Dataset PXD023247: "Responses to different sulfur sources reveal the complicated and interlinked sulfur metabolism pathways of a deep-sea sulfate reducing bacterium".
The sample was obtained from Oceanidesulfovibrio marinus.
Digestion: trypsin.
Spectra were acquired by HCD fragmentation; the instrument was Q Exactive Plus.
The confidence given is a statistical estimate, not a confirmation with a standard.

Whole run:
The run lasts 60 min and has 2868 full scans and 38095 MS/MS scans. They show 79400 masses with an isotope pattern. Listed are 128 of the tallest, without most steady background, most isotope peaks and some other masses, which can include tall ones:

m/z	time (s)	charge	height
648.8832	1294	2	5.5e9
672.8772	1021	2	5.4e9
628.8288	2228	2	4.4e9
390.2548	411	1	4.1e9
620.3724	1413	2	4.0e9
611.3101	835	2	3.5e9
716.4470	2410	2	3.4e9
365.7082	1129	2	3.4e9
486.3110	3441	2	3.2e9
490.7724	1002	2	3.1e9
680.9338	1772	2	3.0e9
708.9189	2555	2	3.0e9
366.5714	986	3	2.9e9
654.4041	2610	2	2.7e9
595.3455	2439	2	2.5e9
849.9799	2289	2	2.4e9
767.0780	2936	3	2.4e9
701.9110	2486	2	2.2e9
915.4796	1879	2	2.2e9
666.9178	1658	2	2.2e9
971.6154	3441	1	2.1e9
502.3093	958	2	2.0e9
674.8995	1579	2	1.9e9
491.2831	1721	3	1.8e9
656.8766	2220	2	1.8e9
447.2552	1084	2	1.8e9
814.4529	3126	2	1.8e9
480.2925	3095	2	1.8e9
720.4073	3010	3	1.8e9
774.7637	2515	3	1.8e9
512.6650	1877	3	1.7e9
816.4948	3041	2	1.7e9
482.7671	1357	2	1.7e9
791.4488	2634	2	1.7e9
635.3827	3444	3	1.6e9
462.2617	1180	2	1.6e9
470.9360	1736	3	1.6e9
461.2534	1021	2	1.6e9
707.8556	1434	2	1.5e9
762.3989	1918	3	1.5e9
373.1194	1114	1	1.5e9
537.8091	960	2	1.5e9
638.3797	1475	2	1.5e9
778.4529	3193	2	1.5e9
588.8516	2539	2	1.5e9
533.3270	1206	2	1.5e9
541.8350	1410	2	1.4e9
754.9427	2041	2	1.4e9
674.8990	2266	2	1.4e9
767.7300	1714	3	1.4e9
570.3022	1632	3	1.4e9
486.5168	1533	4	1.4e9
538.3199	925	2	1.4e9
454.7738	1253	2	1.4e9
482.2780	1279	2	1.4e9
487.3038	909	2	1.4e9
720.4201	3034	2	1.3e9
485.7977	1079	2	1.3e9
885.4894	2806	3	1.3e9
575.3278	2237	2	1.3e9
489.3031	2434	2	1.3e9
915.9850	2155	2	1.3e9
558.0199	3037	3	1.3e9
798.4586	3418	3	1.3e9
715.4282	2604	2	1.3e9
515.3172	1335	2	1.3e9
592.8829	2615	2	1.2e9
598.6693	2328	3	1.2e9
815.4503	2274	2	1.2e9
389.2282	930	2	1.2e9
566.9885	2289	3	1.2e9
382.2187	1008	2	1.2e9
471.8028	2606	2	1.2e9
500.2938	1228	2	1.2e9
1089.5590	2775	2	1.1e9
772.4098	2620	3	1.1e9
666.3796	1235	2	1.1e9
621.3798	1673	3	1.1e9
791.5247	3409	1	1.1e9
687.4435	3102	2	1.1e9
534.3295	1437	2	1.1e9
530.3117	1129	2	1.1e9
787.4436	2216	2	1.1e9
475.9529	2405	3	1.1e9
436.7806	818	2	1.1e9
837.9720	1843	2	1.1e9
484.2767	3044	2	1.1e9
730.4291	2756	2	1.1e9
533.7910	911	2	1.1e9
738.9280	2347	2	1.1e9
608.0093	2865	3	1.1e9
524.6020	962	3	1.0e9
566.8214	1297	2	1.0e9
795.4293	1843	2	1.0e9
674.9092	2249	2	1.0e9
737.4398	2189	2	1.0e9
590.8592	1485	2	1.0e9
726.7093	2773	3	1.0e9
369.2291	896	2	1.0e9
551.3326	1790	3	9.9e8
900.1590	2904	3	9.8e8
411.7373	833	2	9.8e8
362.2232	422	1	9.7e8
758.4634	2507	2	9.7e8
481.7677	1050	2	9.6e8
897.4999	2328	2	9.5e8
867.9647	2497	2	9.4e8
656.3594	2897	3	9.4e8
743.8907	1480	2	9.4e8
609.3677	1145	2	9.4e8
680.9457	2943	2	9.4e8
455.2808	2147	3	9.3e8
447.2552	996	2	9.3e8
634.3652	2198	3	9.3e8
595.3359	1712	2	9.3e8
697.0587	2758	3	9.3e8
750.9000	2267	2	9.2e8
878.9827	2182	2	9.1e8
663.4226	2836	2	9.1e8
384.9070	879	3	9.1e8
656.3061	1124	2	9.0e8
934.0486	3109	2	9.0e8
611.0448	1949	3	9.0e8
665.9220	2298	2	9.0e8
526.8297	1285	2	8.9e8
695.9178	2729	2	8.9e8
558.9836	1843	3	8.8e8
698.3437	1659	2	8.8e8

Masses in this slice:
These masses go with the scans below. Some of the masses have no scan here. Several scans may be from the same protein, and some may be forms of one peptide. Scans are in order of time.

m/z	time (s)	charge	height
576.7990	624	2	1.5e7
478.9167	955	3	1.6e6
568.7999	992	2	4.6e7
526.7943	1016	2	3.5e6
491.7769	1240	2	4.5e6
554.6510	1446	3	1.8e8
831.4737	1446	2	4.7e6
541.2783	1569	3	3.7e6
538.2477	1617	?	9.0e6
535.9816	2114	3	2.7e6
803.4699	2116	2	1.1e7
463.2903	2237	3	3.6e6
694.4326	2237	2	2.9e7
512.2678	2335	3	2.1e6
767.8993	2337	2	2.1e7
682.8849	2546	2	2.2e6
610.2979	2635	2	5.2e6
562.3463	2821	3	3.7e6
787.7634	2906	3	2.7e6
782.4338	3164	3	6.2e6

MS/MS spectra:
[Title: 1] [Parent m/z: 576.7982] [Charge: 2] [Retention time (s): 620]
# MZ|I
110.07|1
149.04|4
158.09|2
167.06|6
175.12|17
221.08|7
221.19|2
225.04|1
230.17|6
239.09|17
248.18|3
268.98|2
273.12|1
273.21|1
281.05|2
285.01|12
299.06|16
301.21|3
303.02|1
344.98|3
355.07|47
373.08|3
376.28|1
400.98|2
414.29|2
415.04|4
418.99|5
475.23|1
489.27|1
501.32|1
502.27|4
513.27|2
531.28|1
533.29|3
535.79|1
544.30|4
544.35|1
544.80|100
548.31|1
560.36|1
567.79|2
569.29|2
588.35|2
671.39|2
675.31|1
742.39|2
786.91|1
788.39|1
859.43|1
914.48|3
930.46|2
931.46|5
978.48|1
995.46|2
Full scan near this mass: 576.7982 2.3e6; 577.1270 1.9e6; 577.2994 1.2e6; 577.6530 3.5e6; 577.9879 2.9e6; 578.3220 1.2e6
Assigned peaks: 544.80: parent-CH4SO(2+); 175.12: y1; 230.17: whole tag; 301.21: b1; 914.48: b7-CH4SO; 158.09: y1-NH3; 414.29: b2; 567.79: parent-H2O(2+); 588.35: b4; 671.39: b5-CH4SO; 501.32: b3; 273.12: y2-NH3; 788.39: y7-CH4SO; 560.36: a4; 978.48: b7; 273.21: a1; 675.31: y6-CH4SO
Rank 1: [+229.1629]-ALSSM[+15.9949]QDR [probable]
From: TraR/DksA family transcriptional regulator (E8L03_10905, A0ABX6NI46)

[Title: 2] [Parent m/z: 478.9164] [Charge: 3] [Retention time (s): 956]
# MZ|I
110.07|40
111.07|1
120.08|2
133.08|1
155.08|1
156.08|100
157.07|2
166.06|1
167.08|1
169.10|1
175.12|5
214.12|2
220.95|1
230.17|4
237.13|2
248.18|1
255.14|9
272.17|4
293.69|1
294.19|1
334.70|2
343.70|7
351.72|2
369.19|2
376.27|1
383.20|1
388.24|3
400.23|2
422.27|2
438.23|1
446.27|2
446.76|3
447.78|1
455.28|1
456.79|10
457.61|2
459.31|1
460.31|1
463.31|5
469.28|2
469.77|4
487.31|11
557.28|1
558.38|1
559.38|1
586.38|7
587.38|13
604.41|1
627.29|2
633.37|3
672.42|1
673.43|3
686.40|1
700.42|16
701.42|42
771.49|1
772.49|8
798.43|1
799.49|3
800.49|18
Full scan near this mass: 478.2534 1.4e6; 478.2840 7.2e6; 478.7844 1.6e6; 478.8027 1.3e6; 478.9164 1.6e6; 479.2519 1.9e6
Assigned peaks: no assignments
Rank 1: unidentified

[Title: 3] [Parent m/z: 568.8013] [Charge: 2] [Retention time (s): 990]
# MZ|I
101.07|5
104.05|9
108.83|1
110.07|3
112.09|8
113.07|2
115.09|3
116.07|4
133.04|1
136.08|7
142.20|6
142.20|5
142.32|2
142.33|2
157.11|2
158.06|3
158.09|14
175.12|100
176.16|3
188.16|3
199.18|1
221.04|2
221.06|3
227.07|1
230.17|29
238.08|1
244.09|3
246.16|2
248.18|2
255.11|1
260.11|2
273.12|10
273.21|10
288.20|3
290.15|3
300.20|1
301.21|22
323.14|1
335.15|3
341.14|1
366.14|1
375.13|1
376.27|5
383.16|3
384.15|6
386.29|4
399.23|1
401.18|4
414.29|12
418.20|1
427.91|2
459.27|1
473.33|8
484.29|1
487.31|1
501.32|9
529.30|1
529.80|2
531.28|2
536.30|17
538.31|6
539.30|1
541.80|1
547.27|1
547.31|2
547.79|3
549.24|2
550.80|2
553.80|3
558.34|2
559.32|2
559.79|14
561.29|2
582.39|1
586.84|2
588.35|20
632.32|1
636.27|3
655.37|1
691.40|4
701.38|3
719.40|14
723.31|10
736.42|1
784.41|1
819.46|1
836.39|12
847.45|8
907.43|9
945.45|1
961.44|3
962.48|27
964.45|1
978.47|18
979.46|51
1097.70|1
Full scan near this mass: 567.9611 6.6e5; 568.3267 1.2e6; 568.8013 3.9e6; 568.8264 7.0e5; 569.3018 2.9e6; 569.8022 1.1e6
Relative to scan 1, this peptide measures about 15.99 Da lighter. Shared peaks include that scan's b1, b2, b3, b4 and y1. Shifted by that mass: that scan's b7 to 962.48.
Assigned peaks: 175.12: y1; 230.17: whole tag; 962.48: b7; 301.21: b1; 588.35: b4; 158.09: y1-NH3; 559.79: parent-H2O(2+); 719.40: b5; 836.39: y7; 414.29: b2; 273.21: a1; 723.31: y6; 273.12: y2-NH3; 104.05: immonium M; 501.32: b3; 473.33: a3; 847.45: b6; 112.09: immonium R-NH3; 101.07: immonium Q; 691.40: a5; 401.18: y3-NH3; 386.29: a2; 636.27: y5; 290.15: y2; 701.38: b5-H2O; 244.09: int. QD; 157.11: y1-H2O; 260.11: int. MQ; 549.24: y4; 819.46: a6; 945.45: b7-NH3; 418.20: y3; 375.13: int. MQD
Rank 1: [+229.1629]-ALSSMQDR [secure]
From: TraR/DksA family transcriptional regulator (E8L03_10905, A0ABX6NI46)

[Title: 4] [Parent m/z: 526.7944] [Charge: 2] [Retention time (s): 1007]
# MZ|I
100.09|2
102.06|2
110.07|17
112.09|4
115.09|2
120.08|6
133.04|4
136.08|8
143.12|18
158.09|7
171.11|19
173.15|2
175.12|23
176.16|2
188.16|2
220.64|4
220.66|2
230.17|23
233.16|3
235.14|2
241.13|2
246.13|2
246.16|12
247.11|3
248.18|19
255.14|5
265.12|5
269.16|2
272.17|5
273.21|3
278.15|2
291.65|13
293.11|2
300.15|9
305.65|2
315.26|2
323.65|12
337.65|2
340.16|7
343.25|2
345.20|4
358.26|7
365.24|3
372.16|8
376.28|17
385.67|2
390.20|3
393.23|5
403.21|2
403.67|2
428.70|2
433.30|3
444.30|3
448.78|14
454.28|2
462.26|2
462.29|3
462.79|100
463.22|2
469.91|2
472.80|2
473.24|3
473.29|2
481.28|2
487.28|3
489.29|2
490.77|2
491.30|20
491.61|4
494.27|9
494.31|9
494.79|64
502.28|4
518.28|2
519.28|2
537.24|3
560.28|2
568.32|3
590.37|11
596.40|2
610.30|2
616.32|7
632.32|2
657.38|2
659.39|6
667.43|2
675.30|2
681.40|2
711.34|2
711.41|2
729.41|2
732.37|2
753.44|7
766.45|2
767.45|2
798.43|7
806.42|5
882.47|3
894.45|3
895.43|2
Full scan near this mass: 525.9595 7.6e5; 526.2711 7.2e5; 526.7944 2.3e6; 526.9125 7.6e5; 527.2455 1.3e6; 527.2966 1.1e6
Assigned peaks: 230.17: whole tag; 491.30: y2; 171.11: b2; 143.12: a2; 376.28: y1; 590.37: y3; 300.15: b3; 136.08: immonium Y; 753.44: y4; 358.26: y1-H2O; 882.47: y5; 102.06: immonium E; 518.28: parent-NH3(2+); 463.22: b4; 473.29: y2-H2O
Rank 1: AVEYVDK[+229.1629] [secure]
From: Tetratricopeptide repeat protein (DQK91_19610, A0A6P1ZFD9)

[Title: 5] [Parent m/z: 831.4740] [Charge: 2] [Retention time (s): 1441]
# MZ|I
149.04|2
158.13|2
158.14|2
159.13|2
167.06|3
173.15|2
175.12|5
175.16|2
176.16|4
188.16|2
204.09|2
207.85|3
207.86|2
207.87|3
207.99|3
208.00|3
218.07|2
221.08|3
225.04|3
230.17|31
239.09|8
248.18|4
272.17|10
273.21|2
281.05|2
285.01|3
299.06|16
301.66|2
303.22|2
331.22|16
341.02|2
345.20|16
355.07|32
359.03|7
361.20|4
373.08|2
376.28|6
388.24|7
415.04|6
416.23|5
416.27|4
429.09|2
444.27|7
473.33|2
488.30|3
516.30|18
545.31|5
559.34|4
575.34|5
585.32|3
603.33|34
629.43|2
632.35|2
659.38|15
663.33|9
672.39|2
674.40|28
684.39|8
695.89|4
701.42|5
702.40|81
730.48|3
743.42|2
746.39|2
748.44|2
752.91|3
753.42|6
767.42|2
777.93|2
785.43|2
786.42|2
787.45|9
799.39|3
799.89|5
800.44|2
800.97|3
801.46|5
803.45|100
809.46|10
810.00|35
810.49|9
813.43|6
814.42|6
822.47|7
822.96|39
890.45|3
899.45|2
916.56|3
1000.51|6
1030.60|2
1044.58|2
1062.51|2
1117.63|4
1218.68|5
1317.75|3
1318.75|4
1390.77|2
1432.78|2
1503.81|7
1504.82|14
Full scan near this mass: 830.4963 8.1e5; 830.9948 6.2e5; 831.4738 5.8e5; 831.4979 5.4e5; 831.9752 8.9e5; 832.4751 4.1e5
Assigned peaks: 822.96: parent-NH3(2+); 230.17: whole tag; 345.20: b1; 659.38: y9(2+); 272.17: y2; 444.27: b2; 822.47: parent-H2O(2+); 175.12: y1; 1218.68: y8; 545.31: b3; 695.89: b8(2+); 416.27: a2; 1318.75: y9 M+1; 1117.63: y7; 1317.75: y9; 916.56: y5; 730.48: y4; 632.35: b4; 746.39: b5; 1030.60: y6; 629.43: y3; 1390.77: b8
Rank 1: [+229.1629]-DVTSNWTK[+229.1629]PR [secure]
From: DUF1634 domain-containing protein (E8L03_19750, A0ABX6NK10)

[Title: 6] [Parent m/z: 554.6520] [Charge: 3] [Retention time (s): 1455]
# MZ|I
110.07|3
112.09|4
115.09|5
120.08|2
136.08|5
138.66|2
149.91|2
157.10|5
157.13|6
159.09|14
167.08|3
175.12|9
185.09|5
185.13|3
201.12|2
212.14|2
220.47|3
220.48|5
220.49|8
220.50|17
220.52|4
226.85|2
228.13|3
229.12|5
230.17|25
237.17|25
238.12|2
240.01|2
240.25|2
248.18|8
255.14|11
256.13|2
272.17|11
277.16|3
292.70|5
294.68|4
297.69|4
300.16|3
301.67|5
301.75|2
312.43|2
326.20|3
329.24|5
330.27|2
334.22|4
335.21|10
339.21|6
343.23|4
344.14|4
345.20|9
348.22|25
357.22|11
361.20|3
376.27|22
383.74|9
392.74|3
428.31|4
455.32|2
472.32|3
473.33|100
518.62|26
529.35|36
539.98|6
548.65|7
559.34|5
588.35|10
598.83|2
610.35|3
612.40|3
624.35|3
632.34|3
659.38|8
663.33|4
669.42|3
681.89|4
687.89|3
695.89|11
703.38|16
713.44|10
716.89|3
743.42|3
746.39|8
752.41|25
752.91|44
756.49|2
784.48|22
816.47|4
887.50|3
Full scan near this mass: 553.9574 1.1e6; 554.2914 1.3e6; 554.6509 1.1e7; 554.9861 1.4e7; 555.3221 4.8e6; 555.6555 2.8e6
Same neutral mass as scan 5, in a different charge state and at about the same time. Recurring here: scan 5's b1, b4, b5, b8(2+), y1, y2 and y9(2+).
Assigned peaks: 230.17: whole tag; 159.09: immonium W; 272.17: y2; 695.89: b8(2+); 255.14: y2-NH3; 357.22: y4-NH3(2+); 713.44: y4-NH3; 345.20: b1; 175.12: y1; 659.38: y9(2+); 746.39: b5; 548.65: parent-H2O(3+); 112.09: immonium R-NH3; 612.40: y3-NH3; 632.34: b4
Rank 1: [+229.1629]-DVTSNWTK[+229.1629]PR [probable]
From: DUF1634 domain-containing protein (E8L03_19750, A0ABX6NK10)

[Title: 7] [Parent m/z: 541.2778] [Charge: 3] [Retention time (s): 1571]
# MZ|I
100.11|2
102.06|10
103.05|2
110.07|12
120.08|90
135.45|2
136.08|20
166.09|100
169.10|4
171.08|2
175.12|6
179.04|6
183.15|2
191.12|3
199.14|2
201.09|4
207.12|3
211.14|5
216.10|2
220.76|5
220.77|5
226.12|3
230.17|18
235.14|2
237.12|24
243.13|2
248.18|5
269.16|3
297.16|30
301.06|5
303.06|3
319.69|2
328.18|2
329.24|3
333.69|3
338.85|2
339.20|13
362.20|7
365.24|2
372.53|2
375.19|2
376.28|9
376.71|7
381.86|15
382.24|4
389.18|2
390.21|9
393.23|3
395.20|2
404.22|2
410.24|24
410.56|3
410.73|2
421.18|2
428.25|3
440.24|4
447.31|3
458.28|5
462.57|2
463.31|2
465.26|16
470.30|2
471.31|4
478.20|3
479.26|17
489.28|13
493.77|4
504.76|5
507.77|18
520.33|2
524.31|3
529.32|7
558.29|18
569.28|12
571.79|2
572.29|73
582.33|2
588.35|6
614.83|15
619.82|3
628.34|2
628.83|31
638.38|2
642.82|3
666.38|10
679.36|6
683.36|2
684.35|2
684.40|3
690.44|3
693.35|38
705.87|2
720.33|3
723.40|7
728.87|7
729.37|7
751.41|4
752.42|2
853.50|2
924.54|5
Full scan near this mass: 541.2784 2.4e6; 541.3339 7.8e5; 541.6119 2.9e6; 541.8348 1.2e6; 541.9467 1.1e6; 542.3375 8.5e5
Assigned peaks: 166.09: y1; 120.08: immonium F; 572.29: b9(2+); 693.35: b11(2+); 628.83: b10(2+); 237.12: y2; 230.17: whole tag; 507.77: b8(2+); 110.07: immonium H; 666.38: b4; 102.06: immonium E; 729.37: b12(2+) M+1; 529.32: b3; 728.87: b12(2+); 723.40: b5; 362.20: b5(2+); 458.28: b2; 201.09: int. EA; 329.24: b1; 333.69: b4(2+); 619.82: b10-H2O(2+); 410.73: b6(2+); 243.13: int. EI; 684.35: b11-H2O(2+); 421.18: int. PHGE; 638.38: a4
Rank 1: [+229.1629]-VEAHGPHGEIEAF [secure]
From: DUF1634 domain-containing protein (E8L03_19750, A0ABX6NK10)

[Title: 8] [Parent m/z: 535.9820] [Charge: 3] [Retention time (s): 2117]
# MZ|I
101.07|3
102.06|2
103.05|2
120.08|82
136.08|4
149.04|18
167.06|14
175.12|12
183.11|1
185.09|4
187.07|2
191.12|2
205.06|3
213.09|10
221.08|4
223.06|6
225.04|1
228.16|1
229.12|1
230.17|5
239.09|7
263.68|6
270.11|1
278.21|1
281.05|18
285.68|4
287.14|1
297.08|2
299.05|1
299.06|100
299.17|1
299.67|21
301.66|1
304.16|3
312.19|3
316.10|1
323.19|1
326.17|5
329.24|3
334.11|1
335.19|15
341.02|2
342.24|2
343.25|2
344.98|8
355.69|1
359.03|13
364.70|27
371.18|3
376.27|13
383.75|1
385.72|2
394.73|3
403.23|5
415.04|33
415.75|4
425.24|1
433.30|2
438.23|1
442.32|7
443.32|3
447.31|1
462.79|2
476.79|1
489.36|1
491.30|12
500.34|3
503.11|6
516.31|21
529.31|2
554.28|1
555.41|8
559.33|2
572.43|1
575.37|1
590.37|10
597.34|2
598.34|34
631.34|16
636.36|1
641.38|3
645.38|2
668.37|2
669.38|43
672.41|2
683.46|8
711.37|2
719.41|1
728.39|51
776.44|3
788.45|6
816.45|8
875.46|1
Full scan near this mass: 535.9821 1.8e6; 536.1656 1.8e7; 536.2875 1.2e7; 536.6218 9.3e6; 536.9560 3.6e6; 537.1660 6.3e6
Assigned peaks: 376.27: y1; 491.30: y2; 590.37: y3; 683.46: b4; 555.41: b3; 442.32: b2; 230.17: whole tag; 776.44: y5; 101.07: immonium Q; 329.24: b1; 102.06: immonium E; 719.41: y4
Rank 1: [+229.1629]-VLLQM[+15.9949]GEVDK[+229.1629] [probable]
From: Tetratricopeptide repeat protein (DQK91_19610, A0A6P1ZFD9)

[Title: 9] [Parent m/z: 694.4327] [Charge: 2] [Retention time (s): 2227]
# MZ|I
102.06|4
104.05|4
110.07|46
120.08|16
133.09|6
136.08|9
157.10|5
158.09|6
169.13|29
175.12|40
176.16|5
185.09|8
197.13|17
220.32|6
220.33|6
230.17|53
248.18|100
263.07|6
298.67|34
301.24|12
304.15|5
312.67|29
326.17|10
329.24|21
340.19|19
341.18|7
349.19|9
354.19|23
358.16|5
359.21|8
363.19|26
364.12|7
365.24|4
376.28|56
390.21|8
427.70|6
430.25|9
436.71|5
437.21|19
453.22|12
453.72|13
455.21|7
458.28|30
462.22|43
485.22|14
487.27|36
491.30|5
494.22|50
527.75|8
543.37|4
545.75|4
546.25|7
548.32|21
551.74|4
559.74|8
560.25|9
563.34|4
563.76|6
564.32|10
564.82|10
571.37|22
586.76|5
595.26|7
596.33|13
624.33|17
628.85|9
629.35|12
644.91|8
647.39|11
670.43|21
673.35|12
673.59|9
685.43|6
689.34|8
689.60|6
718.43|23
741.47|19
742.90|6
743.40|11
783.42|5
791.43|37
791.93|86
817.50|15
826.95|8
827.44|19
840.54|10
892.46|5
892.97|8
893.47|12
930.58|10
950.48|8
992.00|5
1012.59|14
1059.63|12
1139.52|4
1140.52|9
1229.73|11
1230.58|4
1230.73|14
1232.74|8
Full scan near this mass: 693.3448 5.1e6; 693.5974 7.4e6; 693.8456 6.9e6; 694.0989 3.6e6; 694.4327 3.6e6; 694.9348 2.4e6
Assigned peaks: 376.28: y1; 230.17: whole tag; 458.28: b2; 718.43: y5; 571.37: b3; 670.43: b4; 329.24: b1; 548.32: y3; 741.47: b5; 817.50: y6; 1012.59: b8; 301.24: a1; 1059.63: y8; 647.39: y4; 930.58: y7; 840.54: b6; 685.43: parent-H2O(2+); 543.37: a3; 102.06: immonium E
Rank 1: [+229.1629]-VEIVAVGDK[+229.1629] [secure]
From: Glutamyl-tRNA reductase (hemA, A0A6P1ZJA1)

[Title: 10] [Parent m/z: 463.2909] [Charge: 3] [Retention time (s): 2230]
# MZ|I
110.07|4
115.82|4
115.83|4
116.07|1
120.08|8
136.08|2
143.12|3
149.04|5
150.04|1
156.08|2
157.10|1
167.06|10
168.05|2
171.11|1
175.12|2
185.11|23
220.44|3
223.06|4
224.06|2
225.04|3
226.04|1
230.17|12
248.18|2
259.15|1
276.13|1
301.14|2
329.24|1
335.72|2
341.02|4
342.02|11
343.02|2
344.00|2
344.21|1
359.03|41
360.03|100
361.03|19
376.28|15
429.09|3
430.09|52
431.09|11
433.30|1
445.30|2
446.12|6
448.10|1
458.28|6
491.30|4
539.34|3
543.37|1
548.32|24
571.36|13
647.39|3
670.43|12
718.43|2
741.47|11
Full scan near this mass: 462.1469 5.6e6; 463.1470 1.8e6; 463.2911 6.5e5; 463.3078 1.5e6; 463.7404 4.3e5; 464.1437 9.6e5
The same neutral mass as scan 9, in a different charge state and at about the same time. Recurring here: scan 9's b2, b3, b4, b5, y1, y3, y4 and y5.
Assigned peaks: 548.32: y3; 376.28: y1; 571.36: b3; 230.17: whole tag; 670.43: b4; 741.47: b5; 458.28: b2; 491.30: y2; 647.39: y4; 718.43: y5; 543.37: a3; 329.24: b1
Rank 1: [+229.1629]-VEIVAVGDK[+229.1629] [secure]
From: Glutamyl-tRNA reductase (hemA, A0A6P1ZJA1)

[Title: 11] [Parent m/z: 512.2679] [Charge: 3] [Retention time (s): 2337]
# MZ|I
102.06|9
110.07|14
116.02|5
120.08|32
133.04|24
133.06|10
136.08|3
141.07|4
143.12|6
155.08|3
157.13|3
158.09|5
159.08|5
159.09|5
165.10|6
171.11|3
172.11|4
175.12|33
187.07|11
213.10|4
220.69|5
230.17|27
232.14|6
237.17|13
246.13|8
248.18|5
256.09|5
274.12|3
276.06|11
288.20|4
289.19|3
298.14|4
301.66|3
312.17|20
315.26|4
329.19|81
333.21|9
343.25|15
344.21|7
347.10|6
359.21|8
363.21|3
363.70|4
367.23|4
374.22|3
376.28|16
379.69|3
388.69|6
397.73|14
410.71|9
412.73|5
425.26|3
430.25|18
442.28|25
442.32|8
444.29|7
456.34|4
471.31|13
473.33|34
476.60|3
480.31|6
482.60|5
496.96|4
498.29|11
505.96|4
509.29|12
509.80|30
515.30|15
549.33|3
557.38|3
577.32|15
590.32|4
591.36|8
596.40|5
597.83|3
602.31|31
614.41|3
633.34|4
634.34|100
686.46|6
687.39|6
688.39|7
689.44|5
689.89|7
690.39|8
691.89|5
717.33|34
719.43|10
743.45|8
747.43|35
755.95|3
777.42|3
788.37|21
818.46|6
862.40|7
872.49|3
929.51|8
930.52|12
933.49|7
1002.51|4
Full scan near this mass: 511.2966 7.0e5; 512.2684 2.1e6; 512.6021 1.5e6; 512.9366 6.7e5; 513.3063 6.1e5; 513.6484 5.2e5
Assigned peaks: 634.34: b4; 329.19: y3; 747.43: b5; 717.33: y6; 175.12: y1; 120.08: immonium F; 602.31: y5; 230.17: whole tag; 442.28: y4; 133.04: immonium C(cam); 788.37: y7; 312.17: y3-NH3; 430.25: b2; 577.32: b3; 187.07: int. AD; 276.06: int. DC[+57.0215]; 719.43: a5; 102.06: immonium E; 359.21: b1; 246.13: int. C[+57.0215]L-CO; 933.49: b7; 232.14: y2; 818.46: b6; 347.10: int. ADC[+57.0215]; 143.12: int. GL-CO; 165.10: y3(2+); 158.09: y1-NH3; 159.08: int. AD-CO; 155.08: int. PG; 301.66: y5(2+); 549.33: a3; 171.11: int. GL; 274.12: int. C[+57.0215]L
Rank 1: [+229.1629]-EAFGLADC[+57.0215]LPGR [secure]
From: Glutamyl-tRNA reductase (hemA, A0A6P1ZJA1)

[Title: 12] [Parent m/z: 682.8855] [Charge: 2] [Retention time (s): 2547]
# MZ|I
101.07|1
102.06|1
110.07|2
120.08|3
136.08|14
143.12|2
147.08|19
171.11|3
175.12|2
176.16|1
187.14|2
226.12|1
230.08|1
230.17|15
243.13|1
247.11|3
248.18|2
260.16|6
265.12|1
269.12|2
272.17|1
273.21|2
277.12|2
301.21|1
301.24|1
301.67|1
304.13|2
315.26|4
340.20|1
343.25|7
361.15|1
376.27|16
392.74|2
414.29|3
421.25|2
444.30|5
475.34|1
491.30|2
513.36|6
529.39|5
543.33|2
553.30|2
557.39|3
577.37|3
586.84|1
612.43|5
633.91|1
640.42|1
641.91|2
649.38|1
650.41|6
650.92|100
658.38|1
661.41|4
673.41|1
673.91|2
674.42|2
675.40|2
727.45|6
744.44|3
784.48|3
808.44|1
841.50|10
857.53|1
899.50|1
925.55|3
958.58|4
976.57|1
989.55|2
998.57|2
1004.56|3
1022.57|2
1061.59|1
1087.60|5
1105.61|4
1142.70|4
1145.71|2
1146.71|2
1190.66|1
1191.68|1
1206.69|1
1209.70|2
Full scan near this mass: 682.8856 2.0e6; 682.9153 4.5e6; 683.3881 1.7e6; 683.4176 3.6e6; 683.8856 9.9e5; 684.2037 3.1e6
Assigned peaks: 147.08: y1; 230.17: whole tag; 136.08: immonium Y; 841.50: b7; 727.45: b5; 260.16: y2; 513.36: b3; 1087.60: b9-H2O; 612.43: b4; 1105.61: b9; 1004.56: b8; 784.48: b6; 414.29: b2; 273.21: a1; 976.57: a8; 301.21: b1; 101.07: immonium Q; 243.13: y2-NH3
Rank 1: [+229.1629]-ALVVDGGYTIQ [secure]
From: SDR family oxidoreductase (E8L03_01945, A0ABX6NC63)

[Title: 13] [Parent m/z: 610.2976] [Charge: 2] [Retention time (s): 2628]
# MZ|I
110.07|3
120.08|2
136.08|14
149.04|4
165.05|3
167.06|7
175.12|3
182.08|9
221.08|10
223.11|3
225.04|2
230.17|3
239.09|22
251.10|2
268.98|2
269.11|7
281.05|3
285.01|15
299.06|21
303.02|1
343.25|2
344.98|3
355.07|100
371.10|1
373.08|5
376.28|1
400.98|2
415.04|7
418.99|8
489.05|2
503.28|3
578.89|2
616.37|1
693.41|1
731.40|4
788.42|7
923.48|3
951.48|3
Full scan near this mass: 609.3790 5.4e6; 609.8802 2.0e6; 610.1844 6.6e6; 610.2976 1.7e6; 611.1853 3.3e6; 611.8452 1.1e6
Assigned peaks: 136.08: immonium Y; 182.08: y1; 788.42: b5; 269.11: y2; 731.40: b4; 230.17: whole tag; 923.48: a6; 503.28: b2; 951.48: b6; 251.10: y2-H2O; 343.25: b1; 616.37: b3
Rank 1: [+229.1629]-LC[+57.0215]LDGYSY [secure]
From: Histidinol phosphatase (DQK91_17190, A0A6P1ZD52)

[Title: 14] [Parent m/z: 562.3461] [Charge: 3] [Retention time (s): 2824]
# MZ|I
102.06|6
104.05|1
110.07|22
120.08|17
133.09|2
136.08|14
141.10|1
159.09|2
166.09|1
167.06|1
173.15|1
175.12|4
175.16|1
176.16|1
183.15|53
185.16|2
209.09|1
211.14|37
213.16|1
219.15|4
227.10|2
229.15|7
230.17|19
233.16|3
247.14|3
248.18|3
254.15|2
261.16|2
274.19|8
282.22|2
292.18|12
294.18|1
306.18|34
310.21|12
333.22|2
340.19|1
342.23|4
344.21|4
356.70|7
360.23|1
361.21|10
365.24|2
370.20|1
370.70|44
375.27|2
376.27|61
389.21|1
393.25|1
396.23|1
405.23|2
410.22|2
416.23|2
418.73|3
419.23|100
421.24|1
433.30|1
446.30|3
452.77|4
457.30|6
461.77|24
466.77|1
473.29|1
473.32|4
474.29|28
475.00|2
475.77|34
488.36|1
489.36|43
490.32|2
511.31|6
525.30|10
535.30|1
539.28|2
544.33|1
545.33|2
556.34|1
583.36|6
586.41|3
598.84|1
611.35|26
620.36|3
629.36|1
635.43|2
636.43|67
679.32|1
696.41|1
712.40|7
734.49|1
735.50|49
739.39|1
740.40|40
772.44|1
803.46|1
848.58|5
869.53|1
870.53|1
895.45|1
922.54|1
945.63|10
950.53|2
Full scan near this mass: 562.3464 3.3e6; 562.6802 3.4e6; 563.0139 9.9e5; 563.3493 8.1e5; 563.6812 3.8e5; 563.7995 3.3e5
Assigned peaks: 419.23: b5(2+); 636.43: y3; 376.27: y1; 183.15: int. PI-CO; 735.50: y4; 370.70: b4(2+); 489.36: y2; 740.40: b4; 211.14: int. PI; 306.18: b3(2+); 475.77: b6(2+); 474.29: b2; 611.35: b3; 110.07: immonium H; 230.17: whole tag; 120.08: immonium F; 310.21: int. PIV; 525.30: b7(2+); 361.21: b1; 945.63: y6; 712.40: a4; 102.06: immonium E; 583.36: a3; 848.58: y5; 219.15: int. VF-CO; 473.32: y6(2+); 233.16: int. FL-CO; 247.14: int. VF; 446.30: a2; 185.16: int. IV-CO; 227.10: int. EP; 333.22: a1; 950.53: b6; 410.22: b5-H2O(2+); 261.16: int. FL; 466.77: b6-H2O(2+); 209.09: int. EP-H2O; 213.16: int. IV; 104.05: immonium M; 922.54: a6; 556.34: parent-H2O(3+); 598.84: b8(2+); 340.19: int. EPI; 360.23: int. IVF
Rank 1: [+229.1629]-MLHEPIVFLK[+229.1629] [secure]
From: Glutamyl-tRNA reductase (hemA, A0A6P1ZJA1)

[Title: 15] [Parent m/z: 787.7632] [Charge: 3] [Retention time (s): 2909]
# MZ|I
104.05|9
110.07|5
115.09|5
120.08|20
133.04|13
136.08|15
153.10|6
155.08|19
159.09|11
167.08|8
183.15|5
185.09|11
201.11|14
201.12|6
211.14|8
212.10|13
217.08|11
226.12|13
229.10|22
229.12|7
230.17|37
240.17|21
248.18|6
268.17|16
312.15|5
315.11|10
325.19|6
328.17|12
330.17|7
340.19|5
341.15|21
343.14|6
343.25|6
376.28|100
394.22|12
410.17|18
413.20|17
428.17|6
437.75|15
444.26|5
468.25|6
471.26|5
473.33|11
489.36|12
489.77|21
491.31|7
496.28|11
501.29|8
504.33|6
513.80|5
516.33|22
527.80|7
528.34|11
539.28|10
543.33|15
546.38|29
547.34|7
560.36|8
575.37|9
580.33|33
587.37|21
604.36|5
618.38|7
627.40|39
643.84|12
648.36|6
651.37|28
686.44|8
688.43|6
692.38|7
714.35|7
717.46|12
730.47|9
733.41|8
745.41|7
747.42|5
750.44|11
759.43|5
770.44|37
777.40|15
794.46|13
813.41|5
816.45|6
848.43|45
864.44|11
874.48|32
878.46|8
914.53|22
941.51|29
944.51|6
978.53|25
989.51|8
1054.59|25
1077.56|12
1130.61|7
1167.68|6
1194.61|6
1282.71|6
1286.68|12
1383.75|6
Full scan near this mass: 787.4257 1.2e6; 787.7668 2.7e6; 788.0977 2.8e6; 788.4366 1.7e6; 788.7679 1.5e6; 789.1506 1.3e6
Assigned peaks: 376.28: y1; 627.40: b4; 230.17: whole tag; 580.33: y3; 941.51: b7; 651.37: y4; 1054.59: b8; 978.53: y7; 914.53: y7-CH4SO; 516.33: y3-CH4SO; 587.37: y4-CH4SO; 489.77: y7(2+); 268.17: int. PGI; 133.04: immonium C(cam); 328.17: int. PMV; 496.28: int. PGIID; 528.34: b3; 750.44: y5; 315.11: int. C[+57.0215]PG; 104.05: immonium M; 686.44: y5-CH4SO; 733.41: y5-NH3; 330.17: int. IDT; 1130.61: y9-CH4SO; 343.25: b1; 1194.61: y9; 1282.71: b10; 1167.68: b9; 1383.75: b11; 312.15: int. IDT-H2O
Rank 1: [+229.1629]-INAVC[+57.0215]PGIIDTPMVAGM[+15.9949]K[+229.1629] [secure]
From: SDR family oxidoreductase (E8L03_01945, A0ABX6NC63)

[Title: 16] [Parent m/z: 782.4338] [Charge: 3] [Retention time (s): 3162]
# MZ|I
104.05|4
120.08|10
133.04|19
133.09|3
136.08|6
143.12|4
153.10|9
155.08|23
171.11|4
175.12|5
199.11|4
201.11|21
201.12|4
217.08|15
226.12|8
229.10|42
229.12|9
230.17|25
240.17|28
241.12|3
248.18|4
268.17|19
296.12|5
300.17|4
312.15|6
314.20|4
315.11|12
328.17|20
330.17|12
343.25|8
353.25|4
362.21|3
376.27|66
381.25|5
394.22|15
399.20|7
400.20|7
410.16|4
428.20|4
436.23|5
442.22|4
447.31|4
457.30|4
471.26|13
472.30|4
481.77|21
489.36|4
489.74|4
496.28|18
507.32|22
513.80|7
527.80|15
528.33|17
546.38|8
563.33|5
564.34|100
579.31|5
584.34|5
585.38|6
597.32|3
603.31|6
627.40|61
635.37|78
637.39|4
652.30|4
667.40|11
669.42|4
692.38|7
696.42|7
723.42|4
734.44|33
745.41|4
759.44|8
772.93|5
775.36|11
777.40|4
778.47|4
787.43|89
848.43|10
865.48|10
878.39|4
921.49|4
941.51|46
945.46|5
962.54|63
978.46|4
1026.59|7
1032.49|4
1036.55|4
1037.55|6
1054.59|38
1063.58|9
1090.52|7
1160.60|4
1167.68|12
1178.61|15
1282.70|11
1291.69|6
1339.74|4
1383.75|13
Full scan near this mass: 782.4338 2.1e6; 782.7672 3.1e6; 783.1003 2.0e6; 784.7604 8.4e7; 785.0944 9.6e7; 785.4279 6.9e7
Against scan 15, this peptide measures about 15.99 Da lighter. Shared peaks include that scan's b3, b4, b7, b8, b9, b10, b11 and y1. Moved by the same mass, divided by the ion's charge: scan 15's y3 to 564.34, y4 to 635.37, y5 to 734.44, y7 to 962.54, y7(2+) to 481.77.
Assigned peaks: 564.34: y3; 787.43: b5; 635.37: y4; 376.27: y1; 962.54: y7; 627.40: b4; 941.51: b7; 229.10: int. PM; 1054.59: b8; 734.44: y5; 230.17: whole tag; 155.08: int. PG; 507.32: y2; 481.77: y7(2+); 201.11: int. PM-CO; 328.17: int. PMV; 133.04: immonium C(cam); 268.17: int. PGI; 496.28: int. PGIID; 528.33: b3; 217.08: int. DT; 1178.61: y9; 1383.75: b11; 1167.68: b9; 315.11: int. C[+57.0215]PG; 330.17: int. IDT; 1282.70: b10; 865.48: y6; 1063.58: y8; 229.12: int. ID; 759.44: a5; 343.25: b1; 399.20: int. PMVA; 1026.59: a8; 312.15: int. IDT-H2O; 1291.69: y10; 381.25: int. PGII; 457.30: b2; 171.11: int. AV; 1160.60: y9-H2O; 104.05: immonium M; 143.12: int. AV-CO; 199.11: int. TP; 428.20: int. AVC[+57.0215]P; 201.12: int. ID-CO; 597.32: int. PGIIDT
Rank 1: [+229.1629]-INAVC[+57.0215]PGIIDTPMVAGMK[+229.1629] [secure]
From: SDR family oxidoreductase (E8L03_01945, A0ABX6NC63)

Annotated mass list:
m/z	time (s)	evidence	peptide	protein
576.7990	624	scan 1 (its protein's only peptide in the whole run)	[+229.1629]-ALSSM[+15.9949]QDR	TraR/DksA family transcriptional regulator (A0ABX6NI46) (rests on one peptide)
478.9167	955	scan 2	unassigned	-
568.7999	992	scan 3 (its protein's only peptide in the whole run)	[+229.1629]-ALSSMQDR	TraR/DksA family transcriptional regulator (A0ABX6NI46) (rests on one peptide)
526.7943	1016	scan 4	AVEYVDK[+229.1629]	Tetratricopeptide repeat protein (A0A6P1ZFD9)
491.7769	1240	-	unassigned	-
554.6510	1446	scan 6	[+229.1629]-DVTSNWTK[+229.1629]PR	DUF1634 domain-containing protein (A0ABX6NK10)
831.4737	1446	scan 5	[+229.1629]-DVTSNWTK[+229.1629]PR	DUF1634 domain-containing protein (A0ABX6NK10)
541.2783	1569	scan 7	[+229.1629]-VEAHGPHGEIEAF	DUF1634 domain-containing protein (A0ABX6NK10)
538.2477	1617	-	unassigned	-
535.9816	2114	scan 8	[+229.1629]-VLLQM[+15.9949]GEVDK[+229.1629]	Tetratricopeptide repeat protein (A0A6P1ZFD9)
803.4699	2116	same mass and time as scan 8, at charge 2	[+229.1629]-VLLQM[+15.9949]GEVDK[+229.1629]	Tetratricopeptide repeat protein (A0A6P1ZFD9)
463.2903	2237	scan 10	[+229.1629]-VEIVAVGDK[+229.1629]	hemA
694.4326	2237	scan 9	[+229.1629]-VEIVAVGDK[+229.1629]	hemA
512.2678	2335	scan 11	[+229.1629]-EAFGLADC[+57.0215]LPGR	hemA
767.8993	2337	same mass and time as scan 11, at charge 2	[+229.1629]-EAFGLADC[+57.0215]LPGR	hemA
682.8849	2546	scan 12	[+229.1629]-ALVVDGGYTIQ	SDR family oxidoreductase (A0ABX6NC63)
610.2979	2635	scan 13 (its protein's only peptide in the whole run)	[+229.1629]-LC[+57.0215]LDGYSY	Histidinol phosphatase (A0A6P1ZD52) (rests on one peptide)
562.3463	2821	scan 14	[+229.1629]-MLHEPIVFLK[+229.1629]	hemA
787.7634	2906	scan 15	[+229.1629]-INAVC[+57.0215]PGIIDTPMVAGM[+15.9949]K[+229.1629]	SDR family oxidoreductase (A0ABX6NC63)
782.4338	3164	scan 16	[+229.1629]-INAVC[+57.0215]PGIIDTPMVAGMK[+229.1629]	SDR family oxidoreductase (A0ABX6NC63)

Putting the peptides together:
- Scans 4 and 8: 2 peptides of Tetratricopeptide repeat protein (DQK91_19610, A0A6P1ZFD9). These scans cover residues 103-112 and 181-187 of its 207 residues.
- Scans 5, 6 and 7: 2 peptides of DUF1634 domain-containing protein (E8L03_19750, A0ABX6NK10). These scans cover residues 54-63 and 66-78 of its 178 residues.
- Scans 9, 10, 11 and 14: 3 peptides of Glutamyl-tRNA reductase (hemA, A0A6P1ZJA1). These scans cover residues 21-32, 67-75 and 407-416 of its 478 residues.
- Scans 12, 15 and 16: 2 peptides of SDR family oxidoreductase (E8L03_01945, A0ABX6NC63). These scans cover residues 182-199 and 243-253 of its 253 residues.